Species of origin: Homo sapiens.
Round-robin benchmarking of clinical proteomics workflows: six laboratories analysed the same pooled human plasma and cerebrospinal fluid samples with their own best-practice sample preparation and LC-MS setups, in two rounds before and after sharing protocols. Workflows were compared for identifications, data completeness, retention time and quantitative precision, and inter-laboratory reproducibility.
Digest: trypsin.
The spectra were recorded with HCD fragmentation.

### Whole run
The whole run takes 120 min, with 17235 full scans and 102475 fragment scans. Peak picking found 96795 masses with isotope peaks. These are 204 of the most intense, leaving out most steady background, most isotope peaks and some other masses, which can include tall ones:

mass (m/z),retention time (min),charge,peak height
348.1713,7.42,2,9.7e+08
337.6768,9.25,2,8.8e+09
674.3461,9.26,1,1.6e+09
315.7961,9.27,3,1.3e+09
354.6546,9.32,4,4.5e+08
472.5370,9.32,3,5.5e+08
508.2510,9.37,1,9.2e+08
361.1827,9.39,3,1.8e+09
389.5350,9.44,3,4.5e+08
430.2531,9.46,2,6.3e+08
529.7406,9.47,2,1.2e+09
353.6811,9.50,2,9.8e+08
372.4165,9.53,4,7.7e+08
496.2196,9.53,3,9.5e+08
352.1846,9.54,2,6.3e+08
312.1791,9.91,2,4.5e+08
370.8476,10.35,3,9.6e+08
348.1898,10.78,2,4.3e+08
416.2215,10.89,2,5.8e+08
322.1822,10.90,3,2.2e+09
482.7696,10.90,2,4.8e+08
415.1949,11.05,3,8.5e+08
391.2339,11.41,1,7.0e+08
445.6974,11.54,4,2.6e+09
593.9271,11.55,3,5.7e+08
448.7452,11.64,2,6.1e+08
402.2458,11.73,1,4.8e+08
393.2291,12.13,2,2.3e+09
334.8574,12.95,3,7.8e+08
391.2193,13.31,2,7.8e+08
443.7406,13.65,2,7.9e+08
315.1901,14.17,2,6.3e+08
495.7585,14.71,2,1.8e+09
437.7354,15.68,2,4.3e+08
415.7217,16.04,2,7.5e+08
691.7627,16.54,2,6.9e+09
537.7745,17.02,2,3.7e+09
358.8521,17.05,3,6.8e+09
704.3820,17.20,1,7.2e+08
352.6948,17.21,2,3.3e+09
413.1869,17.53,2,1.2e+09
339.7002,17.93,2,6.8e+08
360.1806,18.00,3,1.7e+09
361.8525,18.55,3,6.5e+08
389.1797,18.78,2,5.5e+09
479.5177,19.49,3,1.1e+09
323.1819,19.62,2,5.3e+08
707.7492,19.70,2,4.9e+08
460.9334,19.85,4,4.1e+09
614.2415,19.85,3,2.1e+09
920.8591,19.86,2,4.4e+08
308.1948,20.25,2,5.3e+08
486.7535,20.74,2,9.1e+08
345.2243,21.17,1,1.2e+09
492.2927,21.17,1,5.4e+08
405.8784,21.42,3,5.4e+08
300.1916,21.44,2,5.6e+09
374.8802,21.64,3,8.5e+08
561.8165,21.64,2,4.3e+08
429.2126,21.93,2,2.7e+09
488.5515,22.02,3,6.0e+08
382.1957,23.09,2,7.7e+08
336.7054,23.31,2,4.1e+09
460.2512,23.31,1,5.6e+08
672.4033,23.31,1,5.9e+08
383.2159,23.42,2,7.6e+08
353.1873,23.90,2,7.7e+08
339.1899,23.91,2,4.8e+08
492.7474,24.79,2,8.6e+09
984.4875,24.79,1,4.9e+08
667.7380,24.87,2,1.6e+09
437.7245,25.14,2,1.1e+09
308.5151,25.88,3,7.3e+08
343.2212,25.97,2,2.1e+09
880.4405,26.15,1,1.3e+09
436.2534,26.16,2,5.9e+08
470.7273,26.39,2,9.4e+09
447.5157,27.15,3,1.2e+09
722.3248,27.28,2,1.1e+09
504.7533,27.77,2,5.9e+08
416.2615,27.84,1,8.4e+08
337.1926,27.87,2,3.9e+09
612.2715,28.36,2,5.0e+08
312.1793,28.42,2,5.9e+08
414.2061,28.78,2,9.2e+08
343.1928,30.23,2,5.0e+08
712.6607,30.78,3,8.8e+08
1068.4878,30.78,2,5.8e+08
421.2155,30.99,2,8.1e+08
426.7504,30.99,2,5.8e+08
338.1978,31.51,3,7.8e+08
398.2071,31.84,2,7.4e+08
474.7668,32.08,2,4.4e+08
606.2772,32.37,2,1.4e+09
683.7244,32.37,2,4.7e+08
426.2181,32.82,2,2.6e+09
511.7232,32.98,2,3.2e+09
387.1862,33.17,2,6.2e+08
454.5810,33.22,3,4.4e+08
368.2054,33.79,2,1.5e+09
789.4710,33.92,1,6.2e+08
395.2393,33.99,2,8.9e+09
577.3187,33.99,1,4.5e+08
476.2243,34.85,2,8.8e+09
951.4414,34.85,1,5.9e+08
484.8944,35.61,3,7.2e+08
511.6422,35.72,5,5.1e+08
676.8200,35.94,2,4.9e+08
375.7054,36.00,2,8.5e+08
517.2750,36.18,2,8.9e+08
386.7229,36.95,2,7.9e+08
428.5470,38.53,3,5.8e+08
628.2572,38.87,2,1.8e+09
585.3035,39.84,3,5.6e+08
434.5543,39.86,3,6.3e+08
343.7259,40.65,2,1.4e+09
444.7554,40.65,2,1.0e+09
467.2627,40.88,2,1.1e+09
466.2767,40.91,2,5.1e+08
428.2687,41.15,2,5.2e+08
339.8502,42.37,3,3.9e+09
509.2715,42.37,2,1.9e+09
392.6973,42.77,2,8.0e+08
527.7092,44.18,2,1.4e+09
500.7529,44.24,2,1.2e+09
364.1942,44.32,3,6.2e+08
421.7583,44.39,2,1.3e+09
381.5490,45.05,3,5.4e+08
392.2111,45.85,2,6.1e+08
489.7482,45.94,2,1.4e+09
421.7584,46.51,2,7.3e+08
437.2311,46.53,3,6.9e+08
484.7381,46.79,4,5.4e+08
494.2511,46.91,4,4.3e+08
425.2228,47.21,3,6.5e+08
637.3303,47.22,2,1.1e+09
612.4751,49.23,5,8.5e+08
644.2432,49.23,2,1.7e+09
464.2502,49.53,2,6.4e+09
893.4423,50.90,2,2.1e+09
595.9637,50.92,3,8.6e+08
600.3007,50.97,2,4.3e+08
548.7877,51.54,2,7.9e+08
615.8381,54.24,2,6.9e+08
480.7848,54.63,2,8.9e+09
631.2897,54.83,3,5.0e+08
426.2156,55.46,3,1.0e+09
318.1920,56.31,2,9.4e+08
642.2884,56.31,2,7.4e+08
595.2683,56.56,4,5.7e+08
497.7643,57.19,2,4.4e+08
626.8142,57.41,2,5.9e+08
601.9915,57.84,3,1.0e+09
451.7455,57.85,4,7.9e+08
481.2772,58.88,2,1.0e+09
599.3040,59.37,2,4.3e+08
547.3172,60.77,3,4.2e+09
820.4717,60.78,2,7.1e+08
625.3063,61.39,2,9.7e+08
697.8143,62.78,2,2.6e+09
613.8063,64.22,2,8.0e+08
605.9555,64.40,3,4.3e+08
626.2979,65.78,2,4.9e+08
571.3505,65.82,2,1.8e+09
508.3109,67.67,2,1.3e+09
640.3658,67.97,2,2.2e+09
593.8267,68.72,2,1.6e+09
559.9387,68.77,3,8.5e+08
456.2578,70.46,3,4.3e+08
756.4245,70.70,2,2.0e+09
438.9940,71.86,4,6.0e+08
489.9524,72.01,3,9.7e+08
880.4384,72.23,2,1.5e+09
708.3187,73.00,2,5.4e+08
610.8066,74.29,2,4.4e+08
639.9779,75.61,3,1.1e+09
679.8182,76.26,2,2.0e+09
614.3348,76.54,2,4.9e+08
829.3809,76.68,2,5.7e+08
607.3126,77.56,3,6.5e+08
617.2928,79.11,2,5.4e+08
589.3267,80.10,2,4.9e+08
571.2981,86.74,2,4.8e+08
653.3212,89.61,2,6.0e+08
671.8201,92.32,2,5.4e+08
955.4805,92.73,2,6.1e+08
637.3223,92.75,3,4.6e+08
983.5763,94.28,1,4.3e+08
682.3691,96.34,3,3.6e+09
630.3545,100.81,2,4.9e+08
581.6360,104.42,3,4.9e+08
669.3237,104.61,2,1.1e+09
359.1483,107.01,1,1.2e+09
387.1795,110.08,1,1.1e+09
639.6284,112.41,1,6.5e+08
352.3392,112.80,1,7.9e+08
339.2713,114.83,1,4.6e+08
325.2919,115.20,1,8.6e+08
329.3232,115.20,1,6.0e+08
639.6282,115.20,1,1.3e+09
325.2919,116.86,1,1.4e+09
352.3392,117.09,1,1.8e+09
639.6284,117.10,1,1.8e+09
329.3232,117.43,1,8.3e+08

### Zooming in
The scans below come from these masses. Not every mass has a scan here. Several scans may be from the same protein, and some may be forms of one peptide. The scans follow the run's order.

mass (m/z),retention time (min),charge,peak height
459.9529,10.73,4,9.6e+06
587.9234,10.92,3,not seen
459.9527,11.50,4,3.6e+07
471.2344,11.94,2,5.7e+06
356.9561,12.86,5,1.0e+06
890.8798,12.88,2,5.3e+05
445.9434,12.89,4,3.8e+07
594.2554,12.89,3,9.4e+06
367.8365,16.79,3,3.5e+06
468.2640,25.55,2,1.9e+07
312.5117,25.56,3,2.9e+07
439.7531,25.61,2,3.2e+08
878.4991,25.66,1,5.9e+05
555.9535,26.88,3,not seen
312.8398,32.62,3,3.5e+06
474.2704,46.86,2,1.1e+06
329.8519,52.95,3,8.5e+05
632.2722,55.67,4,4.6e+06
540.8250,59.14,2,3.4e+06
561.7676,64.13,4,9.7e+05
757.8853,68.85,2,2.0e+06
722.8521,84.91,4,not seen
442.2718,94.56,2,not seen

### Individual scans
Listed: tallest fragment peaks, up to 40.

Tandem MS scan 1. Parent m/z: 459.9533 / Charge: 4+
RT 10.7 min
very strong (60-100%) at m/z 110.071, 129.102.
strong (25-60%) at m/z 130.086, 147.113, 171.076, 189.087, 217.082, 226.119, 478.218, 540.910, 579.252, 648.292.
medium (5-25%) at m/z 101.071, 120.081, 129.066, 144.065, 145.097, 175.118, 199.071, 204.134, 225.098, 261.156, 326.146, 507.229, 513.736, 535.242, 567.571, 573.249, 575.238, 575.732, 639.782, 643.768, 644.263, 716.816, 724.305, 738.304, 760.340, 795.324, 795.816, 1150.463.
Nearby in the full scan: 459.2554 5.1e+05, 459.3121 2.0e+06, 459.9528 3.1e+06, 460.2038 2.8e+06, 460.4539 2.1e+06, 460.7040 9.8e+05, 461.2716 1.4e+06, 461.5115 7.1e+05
Peak annotations: 147.113 (y1 +K) | 261.156 (y2 +N) | 648.292 (y10++) | 716.816 (y11++ +H) | 478.218 (y11+++) | 760.340 (y12++ +S) | 507.229 (y12+++) | 540.910 (y13+++ +T) | 579.252 (y14+++ +D) | 217.082 (b2 +TD) | 129.102 (y1-H2O) | 130.086 (y1-NH3) | 513.736 (y8-NH3++) | 639.782 (y10-NH3++) | 199.071 (b2-H2O) | 189.087 (a2) | 225.098 (SH internal) | 326.146 (TSH internal) | 101.071 (immonium Q) | 110.071 (immonium H) | 120.081 (immonium F)
Leading candidate: TDTSHHDQDH[+57.0215]PTFNK
Assignment confidence: 30%
Not ruled out: TDTSHH[+57.0215]DQDHPTFNK (30%)
The fragments leave the site open.
Protein: Alpha-1-antitrypsin (SERPINA1, P01009), if the peptide is right

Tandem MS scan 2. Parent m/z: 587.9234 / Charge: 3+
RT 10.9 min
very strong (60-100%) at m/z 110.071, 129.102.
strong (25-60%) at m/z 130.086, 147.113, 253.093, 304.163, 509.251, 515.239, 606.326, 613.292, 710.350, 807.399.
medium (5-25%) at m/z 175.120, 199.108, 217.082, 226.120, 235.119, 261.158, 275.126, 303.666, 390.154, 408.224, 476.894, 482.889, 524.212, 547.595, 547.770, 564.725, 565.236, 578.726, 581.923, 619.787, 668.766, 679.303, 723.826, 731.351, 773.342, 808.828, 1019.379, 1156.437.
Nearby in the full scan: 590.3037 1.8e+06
Peak annotations: 147.113 (y1 +K) | 261.158 (y2 +N) | 408.224 (y3 +F) | 606.326 (y5 +PT) | 303.666 (y5++) | 679.303 (y11++) | 773.342 (y13++ +TS) | 217.082 (b2 +TD) | 1019.379 (b9) | 1156.437 (b10 +H) | 578.726 (b10++) | 129.102 (y1-H2O) | 130.086 (y1-NH3) | 524.212 (b5-H2O) | 668.766 (b12-H2O++) | 581.923 (precursor-H2O+++) | 110.071 (immonium H)
Leading candidate: TDTSHHD[-18.0106]QDHPTFNK
Assignment confidence: 30%
Not ruled out: TDTSHHDQD[-18.0106]HPTFNK (30%); TDT[-18.0106]SHHDQDHPTFNK (15%); TDTS[-18.0106]HHDQDHPTFNK (10%)
The fragments leave the site open.
Protein: Alpha-1-antitrypsin (SERPINA1, P01009)

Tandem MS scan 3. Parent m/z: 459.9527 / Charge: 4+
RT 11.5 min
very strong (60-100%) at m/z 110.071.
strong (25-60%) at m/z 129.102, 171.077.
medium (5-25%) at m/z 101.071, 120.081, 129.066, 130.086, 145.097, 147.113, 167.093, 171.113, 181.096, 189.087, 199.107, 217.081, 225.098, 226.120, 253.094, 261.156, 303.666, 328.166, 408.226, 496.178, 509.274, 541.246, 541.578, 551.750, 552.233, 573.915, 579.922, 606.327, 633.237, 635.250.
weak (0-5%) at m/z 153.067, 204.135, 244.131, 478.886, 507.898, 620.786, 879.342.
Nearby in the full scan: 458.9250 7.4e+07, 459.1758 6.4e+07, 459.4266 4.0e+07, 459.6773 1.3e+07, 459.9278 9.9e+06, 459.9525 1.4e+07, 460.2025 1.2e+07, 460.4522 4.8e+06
Peak annotations: 147.113 (y1 +K) | 261.156 (y2 +N) | 408.226 (y3 +F) | 509.274 (y4 +T) | 606.327 (y5 +P) | 303.666 (y5++) | 217.081 (b2 +TD) | 129.102 (y1-H2O) | 130.086 (y1-NH3) | 244.131 (y2-NH3) | 189.087 (a2) | 171.113 (PT-CO internal) | 181.096 (PT-H2O internal) | 199.107 (PT internal) | 225.098 (SH internal) | 253.094 (HD internal) | 496.178 (HDQD internal) | 101.071 (immonium Q) | 110.071 (immonium H) | 120.081 (immonium F)
Leading candidate: TDTSHHDQDH[+57.0215]PTFNK
Assignment confidence: 10%
Not ruled out: TDTSH[+57.0215]HDQDHPTFNK (10%); TDTSHH[+57.0215]DQDHPTFNK (10%)
The fragments leave the site open.
Protein: Alpha-1-antitrypsin (SERPINA1, P01009), if the peptide is right

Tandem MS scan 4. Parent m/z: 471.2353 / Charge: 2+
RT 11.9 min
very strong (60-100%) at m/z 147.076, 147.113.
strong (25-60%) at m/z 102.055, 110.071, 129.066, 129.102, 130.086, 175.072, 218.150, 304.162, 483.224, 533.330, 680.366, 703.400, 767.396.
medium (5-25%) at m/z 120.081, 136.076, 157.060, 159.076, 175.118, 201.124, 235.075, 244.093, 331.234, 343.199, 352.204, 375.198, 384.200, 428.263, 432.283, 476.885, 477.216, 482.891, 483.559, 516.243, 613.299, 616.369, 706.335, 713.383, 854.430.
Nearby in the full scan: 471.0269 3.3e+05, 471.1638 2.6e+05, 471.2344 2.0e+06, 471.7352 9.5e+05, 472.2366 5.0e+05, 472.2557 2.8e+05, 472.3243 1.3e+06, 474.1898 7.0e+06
Peak annotations: 147.113 (y1 +K) | 218.150 (y2 +A) | 331.234 (y3 +L) | 432.283 (y4 +T) | 533.330 (y5 +T) | 680.366 (y6 +M[+15.9949]) | 767.396 (y7 +S) | 384.200 (y7++) | 854.430 (y8 +S) | 175.072 (b2 +SS) | 129.102 (y1-H2O) | 130.086 (y1-NH3) | 201.124 (y2-NH3) | 616.369 (y6-CH4SO) | 703.400 (y7-CH4SO) | 352.204 (y7-CH4SO++) | 375.198 (y7-H2O++) | 157.060 (b2-H2O) | 244.093 (b3-H2O) | 147.076 (a2) | 235.075 (SM[+15.9949] internal)
Leading candidate: SSSM[+15.9949]TTLAK
Assignment confidence: 99%
Protein: UPF0606 protein KIAA1549L (KIAA1549L, Q6ZVL6)

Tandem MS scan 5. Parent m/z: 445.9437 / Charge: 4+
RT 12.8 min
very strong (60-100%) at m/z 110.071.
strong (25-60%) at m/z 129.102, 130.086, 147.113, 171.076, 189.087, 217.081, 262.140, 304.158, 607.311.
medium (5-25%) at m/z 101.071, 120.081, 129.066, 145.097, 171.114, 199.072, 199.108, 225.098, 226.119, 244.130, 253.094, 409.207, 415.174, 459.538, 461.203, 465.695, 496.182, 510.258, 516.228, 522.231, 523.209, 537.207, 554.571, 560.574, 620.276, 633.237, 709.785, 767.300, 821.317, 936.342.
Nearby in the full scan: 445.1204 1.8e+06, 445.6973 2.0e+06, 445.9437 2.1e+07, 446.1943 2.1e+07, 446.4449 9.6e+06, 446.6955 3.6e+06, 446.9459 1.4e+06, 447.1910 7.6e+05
Peak annotations: 147.113 (y1 +K) | 262.140 (y2 +N[+0.9840]) | 409.207 (y3 +F) | 510.258 (y4 +T) | 607.311 (y5 +P) | 304.158 (y5++) | 620.276 (y10++) | 459.538 (y11+++ +H) | 522.231 (y13+++ +TS) | 560.574 (y14+++ +D) | 217.081 (b2 +TD) | 129.102 (y1-H2O) | 130.086 (y1-NH3) | 244.130 (y2-H2O) | 199.072 (b2-H2O) | 189.087 (a2) | 171.114 (PT-CO internal) | 199.108 (PT internal) | 225.098 (SH internal) | 253.094 (HD internal) | 461.203 (PTFN[+0.9840] internal) | 496.182 (HDQD internal) | 101.071 (immonium Q) | 110.071 (immonium H) | 120.081 (immonium F)
Leading candidate: TDTSHHDQDHPTFN[+0.9840]K
Assignment confidence: 99%
Protein: Alpha-1-antitrypsin (SERPINA1, P01009)

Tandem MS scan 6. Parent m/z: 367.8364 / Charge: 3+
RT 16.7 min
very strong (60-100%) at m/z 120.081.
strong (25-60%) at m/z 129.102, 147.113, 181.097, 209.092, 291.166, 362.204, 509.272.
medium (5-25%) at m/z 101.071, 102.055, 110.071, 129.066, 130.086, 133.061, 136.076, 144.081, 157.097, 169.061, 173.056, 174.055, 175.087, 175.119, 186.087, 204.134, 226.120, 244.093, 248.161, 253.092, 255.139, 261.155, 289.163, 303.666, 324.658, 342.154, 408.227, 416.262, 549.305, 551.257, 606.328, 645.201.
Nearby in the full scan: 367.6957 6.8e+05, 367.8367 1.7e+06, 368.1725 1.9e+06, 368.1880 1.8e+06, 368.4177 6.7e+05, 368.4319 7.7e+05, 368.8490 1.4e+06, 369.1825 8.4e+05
Peak annotations: 147.113 (y1 +K) | 261.155 (y2 +N) | 408.227 (y3 +F) | 509.272 (y4 +T) | 255.139 (y4++) | 606.328 (y5 +P) | 303.666 (y5++) | 244.093 (b2 +DQ) | 129.102 (y1-H2O) | 130.086 (y1-NH3) | 101.071 (immonium Q) | 110.071 (immonium H) | 120.081 (immonium F)
Leading candidate: DQDHPTFNK
Assignment confidence: 99%
Protein: Alpha-1-antitrypsin (SERPINA1, P01009)

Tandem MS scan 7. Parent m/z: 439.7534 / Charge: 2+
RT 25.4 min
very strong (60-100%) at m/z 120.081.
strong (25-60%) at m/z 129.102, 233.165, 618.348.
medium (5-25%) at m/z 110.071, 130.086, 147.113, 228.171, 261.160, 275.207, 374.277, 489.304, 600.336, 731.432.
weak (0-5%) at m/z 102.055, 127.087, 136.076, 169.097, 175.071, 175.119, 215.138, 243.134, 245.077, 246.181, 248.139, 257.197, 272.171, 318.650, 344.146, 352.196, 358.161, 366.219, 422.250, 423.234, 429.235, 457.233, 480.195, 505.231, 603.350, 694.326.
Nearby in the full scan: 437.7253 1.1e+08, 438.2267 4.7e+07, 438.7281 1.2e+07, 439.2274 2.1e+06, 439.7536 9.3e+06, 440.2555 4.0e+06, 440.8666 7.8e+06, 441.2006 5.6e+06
Peak annotations: 147.113 (y1 +K) | 275.207 (y2 +K) | 374.277 (y3 +V) | 489.304 (y4 +D) | 618.348 (y5 +E) | 731.432 (y6 +L) | 366.219 (y6++) | 261.160 (b2 +FL) | 505.231 (b4 +ED) | 129.102 (y1-H2O) | 130.086 (y1-NH3) | 257.197 (y2-H2O) | 600.336 (y5-H2O) | 233.165 (a2) | 215.138 (LE-CO internal) | 228.171 (VK internal) | 243.134 (LE internal) | 245.077 (ED internal) | 344.146 (EDV internal) | 358.161 (LED internal) | 457.233 (LEDV internal) | 102.055 (immonium E) | 120.081 (immonium F)
Leading candidate: FLEDVKK
Assignment confidence: 99%
Protein: Alpha-1-antitrypsin (SERPINA1, P01009)

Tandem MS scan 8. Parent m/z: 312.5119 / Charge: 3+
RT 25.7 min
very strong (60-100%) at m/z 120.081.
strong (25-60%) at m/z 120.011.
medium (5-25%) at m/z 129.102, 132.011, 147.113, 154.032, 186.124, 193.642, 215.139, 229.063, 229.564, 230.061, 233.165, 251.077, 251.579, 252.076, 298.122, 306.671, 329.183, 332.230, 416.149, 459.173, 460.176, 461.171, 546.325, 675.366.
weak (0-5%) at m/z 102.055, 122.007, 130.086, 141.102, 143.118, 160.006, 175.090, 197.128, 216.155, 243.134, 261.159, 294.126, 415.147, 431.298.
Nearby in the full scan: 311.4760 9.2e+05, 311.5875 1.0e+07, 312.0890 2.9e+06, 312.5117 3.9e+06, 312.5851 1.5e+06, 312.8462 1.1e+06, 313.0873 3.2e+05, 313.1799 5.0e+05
Relative to scan 7, this peptide measures about 57.02 Da heavier. The peaks in common include scan 7's b2 and y1. Moved by the same mass: that scan's y2 to 332.230, y3 to 431.298, y4 to 546.325, y5 to 675.366.
Peak annotations: 147.113 (y1 +K) | 332.230 (y2 +K[+57.0215]) | 431.298 (y3 +V) | 216.155 (y3++) | 546.325 (y4 +D) | 675.366 (y5 +E) | 261.159 (b2 +FL) | 129.102 (y1-H2O) | 130.086 (y1-NH3) | 329.183 (y5-H2O++) | 233.165 (a2) | 215.139 (LE-CO internal) | 243.134 (LE internal) | 102.055 (immonium E) | 120.081 (immonium F)
Leading candidate: FLEDVK[+57.0215]K
Assignment confidence: 90%
Protein: Alpha-1-antitrypsin (SERPINA1, P01009)

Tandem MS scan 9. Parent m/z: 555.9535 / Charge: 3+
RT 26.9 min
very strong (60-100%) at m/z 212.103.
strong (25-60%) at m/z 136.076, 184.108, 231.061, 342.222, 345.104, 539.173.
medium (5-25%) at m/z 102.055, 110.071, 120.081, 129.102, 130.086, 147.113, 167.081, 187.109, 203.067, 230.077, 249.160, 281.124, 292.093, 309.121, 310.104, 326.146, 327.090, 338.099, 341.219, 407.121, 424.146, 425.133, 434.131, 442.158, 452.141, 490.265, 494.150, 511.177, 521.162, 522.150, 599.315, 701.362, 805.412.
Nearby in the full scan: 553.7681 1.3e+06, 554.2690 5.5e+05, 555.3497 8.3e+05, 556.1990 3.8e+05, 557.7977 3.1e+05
Peak annotations: 147.113 (y1 +K) | 490.265 (y5) | 805.412 (y7 +EK[+58.0055]) | 599.315 (b5) | 129.102 (y1-H2O) | 130.086 (y1-NH3) | 187.109 (y2-NH3) | 120.081 (b2-H2O++) | 102.055 (immonium E) | 136.076 (immonium Y)
Leading candidate: KQINDYVEK[+58.0055]GTQGK
Assignment confidence: 40%
Protein: Alpha-1-antitrypsin (SERPINA1, P01009), if the peptide is right

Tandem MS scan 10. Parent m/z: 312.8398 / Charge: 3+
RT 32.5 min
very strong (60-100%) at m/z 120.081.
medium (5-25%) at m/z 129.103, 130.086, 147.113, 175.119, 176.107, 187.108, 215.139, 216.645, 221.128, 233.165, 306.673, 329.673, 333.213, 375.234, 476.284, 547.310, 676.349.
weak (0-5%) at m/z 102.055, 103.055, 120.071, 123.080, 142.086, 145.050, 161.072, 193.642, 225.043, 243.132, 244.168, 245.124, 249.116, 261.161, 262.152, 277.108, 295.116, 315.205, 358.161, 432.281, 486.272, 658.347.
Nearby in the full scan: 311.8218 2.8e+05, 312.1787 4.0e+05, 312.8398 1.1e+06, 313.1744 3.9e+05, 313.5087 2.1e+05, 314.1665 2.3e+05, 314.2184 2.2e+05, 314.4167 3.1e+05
Against scan 8, the neutral mass is about 0.98 Da heavier. The peaks in common include that scan's b2 and y1. Shifted by that mass, divided by the ion's charge: scan 8's y2 to 333.213, y3 to 432.281, y3++ to 216.645, y4 to 547.310, y5 to 676.349.
Peak annotations: 147.113 (y1 +K) | 333.213 (y2 +K[+58.0055]) | 432.281 (y3 +V) | 216.645 (y3++) | 547.310 (y4 +D) | 676.349 (y5 +E) | 261.161 (b2 +FL) | 129.103 (y1-H2O) | 130.086 (y1-NH3) | 315.205 (y2-H2O) | 658.347 (y5-H2O) | 329.673 (y5-H2O++) | 233.165 (a2) | 215.139 (LE-CO internal) | 243.132 (LE internal) | 358.161 (LED internal) | 102.055 (immonium E) | 120.081 (immonium F)
Leading candidate: FLEDVK[+58.0055]K
Assignment confidence: 75%
Protein: Alpha-1-antitrypsin (SERPINA1, P01009), if the peptide is right

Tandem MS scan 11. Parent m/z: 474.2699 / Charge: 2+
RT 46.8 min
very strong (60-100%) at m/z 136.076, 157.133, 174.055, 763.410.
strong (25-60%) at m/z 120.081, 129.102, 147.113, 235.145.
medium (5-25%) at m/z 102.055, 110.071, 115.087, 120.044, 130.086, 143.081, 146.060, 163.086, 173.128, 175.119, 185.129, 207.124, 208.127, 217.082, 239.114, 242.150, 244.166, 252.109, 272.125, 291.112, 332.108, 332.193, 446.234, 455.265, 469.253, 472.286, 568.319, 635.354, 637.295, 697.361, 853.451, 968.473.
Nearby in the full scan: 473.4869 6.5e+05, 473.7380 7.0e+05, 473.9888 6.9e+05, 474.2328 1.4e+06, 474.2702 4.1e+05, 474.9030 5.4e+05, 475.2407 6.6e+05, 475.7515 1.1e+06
Peak annotations: 175.119 (y1 +R) | 472.286 (y4 +PLS) | 635.354 (y5 +Y) | 763.410 (y7 +GA) | 185.129 (b2 +AI) | 242.150 (b3 +G) | 455.265 (y4-NH3) | 157.133 (a2) | 136.076 (immonium Y)
Leading candidate: AIGAYPLSR
Assignment confidence: 99%
Protein: Neuron-specific vesicular protein calcyon (CALY, Q9NYX4)

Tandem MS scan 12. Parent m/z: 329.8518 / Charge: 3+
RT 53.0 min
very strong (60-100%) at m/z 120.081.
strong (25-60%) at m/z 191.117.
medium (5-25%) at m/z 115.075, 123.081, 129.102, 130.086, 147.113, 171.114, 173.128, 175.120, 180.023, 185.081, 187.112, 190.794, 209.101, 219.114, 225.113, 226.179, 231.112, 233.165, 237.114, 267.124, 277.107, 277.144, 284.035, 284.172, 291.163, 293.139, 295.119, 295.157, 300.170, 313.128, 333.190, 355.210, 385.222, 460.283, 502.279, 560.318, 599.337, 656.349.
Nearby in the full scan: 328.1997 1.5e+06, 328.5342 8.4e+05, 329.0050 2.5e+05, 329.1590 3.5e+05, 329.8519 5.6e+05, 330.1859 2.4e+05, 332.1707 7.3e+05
Peak annotations: 147.113 (y1 +K) | 284.172 (y2 +H) | 355.210 (y3 +A) | 502.279 (y4 +F) | 599.337 (y5 +P) | 300.170 (y5++) | 656.349 (y6 +G) | 385.222 (y7++ +L) | 219.114 (b2 +AF) | 129.102 (y1-H2O) | 130.086 (y1-NH3) | 191.117 (a2) | 171.114 (LG internal) | 120.081 (immonium F)
Leading candidate: AFLGPFAHK
Assignment confidence: 99%
Protein: Semaphorin-3B (SEMA3B, Q13214)

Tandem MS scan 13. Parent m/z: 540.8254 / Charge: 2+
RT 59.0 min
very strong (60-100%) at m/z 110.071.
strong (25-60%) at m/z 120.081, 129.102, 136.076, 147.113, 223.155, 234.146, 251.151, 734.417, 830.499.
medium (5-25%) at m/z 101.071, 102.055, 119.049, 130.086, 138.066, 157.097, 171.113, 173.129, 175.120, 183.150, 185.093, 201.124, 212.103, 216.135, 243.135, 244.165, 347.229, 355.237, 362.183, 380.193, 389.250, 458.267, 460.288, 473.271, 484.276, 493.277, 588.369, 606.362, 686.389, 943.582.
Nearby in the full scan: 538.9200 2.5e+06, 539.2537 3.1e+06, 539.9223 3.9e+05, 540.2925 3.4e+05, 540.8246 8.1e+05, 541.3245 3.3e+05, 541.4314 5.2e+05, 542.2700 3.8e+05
Peak annotations: 147.113 (y1 +K) | 234.146 (y2 +S) | 347.229 (y3 +L) | 588.369 (y5 +LQ) | 830.499 (y7 +EI) | 943.582 (y8 +L) | 251.151 (b2 +HL) | 380.193 (b3 +E) | 493.277 (b4 +I) | 606.362 (b5 +L) | 734.417 (b6 +Q) | 129.102 (y1-H2O) | 130.086 (y1-NH3) | 216.135 (y2-H2O) | 362.183 (b3-H2O) | 223.155 (a2) | 173.129 (LS-CO internal) | 201.124 (LS internal) | 243.135 (LE internal) | 355.237 (ILQ internal) | 484.276 (EILQ internal) | 101.071 (immonium Q) | 102.055 (immonium E) | 110.071 (immonium H)
Leading candidate: HLEILQLSK
Assignment confidence: 99%
Protein: Leucine-rich repeat-containing protein 4B (LRRC4B, Q9NT99)

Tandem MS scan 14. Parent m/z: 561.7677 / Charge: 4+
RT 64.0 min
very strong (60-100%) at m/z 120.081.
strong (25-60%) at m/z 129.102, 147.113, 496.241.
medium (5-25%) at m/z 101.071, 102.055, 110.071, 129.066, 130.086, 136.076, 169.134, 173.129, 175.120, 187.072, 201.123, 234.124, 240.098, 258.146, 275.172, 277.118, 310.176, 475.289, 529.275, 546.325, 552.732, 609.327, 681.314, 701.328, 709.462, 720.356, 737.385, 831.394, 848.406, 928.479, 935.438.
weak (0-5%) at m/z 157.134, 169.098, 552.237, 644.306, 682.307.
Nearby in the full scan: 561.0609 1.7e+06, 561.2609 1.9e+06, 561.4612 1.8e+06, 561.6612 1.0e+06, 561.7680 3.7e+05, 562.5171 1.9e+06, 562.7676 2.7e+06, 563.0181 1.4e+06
Peak annotations: no assignments
Leading candidate: no peptide assigned

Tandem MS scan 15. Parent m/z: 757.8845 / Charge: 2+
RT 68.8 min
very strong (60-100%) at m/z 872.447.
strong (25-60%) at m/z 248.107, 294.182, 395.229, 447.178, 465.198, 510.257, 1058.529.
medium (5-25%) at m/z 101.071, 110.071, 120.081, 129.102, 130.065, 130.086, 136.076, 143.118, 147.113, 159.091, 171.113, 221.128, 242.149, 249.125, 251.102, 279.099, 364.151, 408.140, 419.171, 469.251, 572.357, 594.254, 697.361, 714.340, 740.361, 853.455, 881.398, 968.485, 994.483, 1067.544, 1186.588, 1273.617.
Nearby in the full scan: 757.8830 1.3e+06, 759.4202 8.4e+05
Peak annotations: 872.447 (y8) | 1058.529 (y9 +W) | 1186.588 (y10 +Q) | 1273.617 (y11 +S) | 171.113 (b2 +AV) | 242.149 (b3 +A) | 143.118 (a2) | 101.071 (immonium Q) | 159.091 (immonium W)
Leading candidate: AVASQWPEELASAR
Assignment confidence: 90%
Protein: VPS10 domain-containing receptor SorCS3 (SORCS3, Q9UPU3)

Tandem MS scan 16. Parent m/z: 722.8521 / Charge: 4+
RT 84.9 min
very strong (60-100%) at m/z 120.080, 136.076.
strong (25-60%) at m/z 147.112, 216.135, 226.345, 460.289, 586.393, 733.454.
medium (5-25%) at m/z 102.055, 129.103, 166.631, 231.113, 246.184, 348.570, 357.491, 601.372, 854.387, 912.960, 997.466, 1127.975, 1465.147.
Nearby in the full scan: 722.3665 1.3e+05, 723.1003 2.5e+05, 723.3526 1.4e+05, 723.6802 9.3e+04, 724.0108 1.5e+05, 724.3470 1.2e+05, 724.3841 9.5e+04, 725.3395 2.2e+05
Peak annotations: no assignments
Leading candidate: not identified

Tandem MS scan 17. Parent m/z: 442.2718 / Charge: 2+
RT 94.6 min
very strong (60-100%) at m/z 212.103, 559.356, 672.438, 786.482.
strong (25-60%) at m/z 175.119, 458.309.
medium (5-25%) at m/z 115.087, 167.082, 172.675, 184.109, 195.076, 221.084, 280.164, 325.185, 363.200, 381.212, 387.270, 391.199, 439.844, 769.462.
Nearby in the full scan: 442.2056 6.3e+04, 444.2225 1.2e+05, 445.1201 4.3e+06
Peak annotations: 175.119 (y1 +R) | 387.270 (y3 +LV) | 458.309 (y4 +A) | 559.356 (y5 +T) | 672.438 (y6 +L) | 786.482 (y7 +N) | 212.103 (b2 +PN) | 325.185 (b3 +L) | 769.462 (y7-NH3) | 195.076 (b2-NH3) | 184.109 (a2)
Leading candidate: PNLTALVR
Assignment confidence: 99%
Protein: Leucine-rich repeat-containing protein 4B (LRRC4B, Q9NT99)

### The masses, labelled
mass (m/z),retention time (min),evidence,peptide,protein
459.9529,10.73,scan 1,TDTSHHDQDH[+57.0215]PTFNK (only a guess),"SERPINA1, if the peptide is right"
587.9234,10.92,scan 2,TDTSHHD[-18.0106]QDHPTFNK (site uncertain),SERPINA1
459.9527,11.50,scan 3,TDTSHHDQDH[+57.0215]PTFNK (only a guess),"SERPINA1, if the peptide is right"
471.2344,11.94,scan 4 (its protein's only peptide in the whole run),SSSM[+15.9949]TTLAK,KIAA1549L (rests on one peptide)
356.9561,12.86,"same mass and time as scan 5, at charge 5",TDTSHHDQDHPTFN[+0.9840]K,SERPINA1
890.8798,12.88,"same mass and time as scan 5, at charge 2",TDTSHHDQDHPTFN[+0.9840]K,SERPINA1
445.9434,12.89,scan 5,TDTSHHDQDHPTFN[+0.9840]K,SERPINA1
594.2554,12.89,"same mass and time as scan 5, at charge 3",TDTSHHDQDHPTFN[+0.9840]K,SERPINA1
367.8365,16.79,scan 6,DQDHPTFNK,SERPINA1
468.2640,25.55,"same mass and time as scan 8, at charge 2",FLEDVK[+57.0215]K,SERPINA1
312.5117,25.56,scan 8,FLEDVK[+57.0215]K,SERPINA1
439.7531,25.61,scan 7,FLEDVKK,SERPINA1
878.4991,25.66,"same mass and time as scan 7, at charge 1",FLEDVKK,SERPINA1
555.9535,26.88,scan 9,KQINDYVEK[+58.0055]GTQGK (only a guess),"SERPINA1, if the peptide is right"
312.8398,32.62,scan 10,FLEDVK[+58.0055]K (uncertain),"SERPINA1, if the peptide is right"
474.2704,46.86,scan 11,AIGAYPLSR,CALY
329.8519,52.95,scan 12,AFLGPFAHK,SEMA3B
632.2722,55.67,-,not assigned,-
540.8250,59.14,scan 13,HLEILQLSK,LRRC4B
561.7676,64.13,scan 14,not assigned,-
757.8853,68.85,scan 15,AVASQWPEELASAR,SORCS3
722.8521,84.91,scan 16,not assigned,-
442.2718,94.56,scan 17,PNLTALVR,LRRC4B

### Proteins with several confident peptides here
- Scans 2, 5, 6, 7 and 8: 3 peptides of Alpha-1-antitrypsin (SERPINA1, P01009). These scans cover residues 35-49 and 154-160 of its 418 residues. Scans 1, 3, 9 and 10 may belong here too.
- Scans 13 and 17: 2 peptides of Leucine-rich repeat-containing protein 4B (LRRC4B, Q9NT99). These scans cover residues 111-119 and 223-230 of its 713 residues.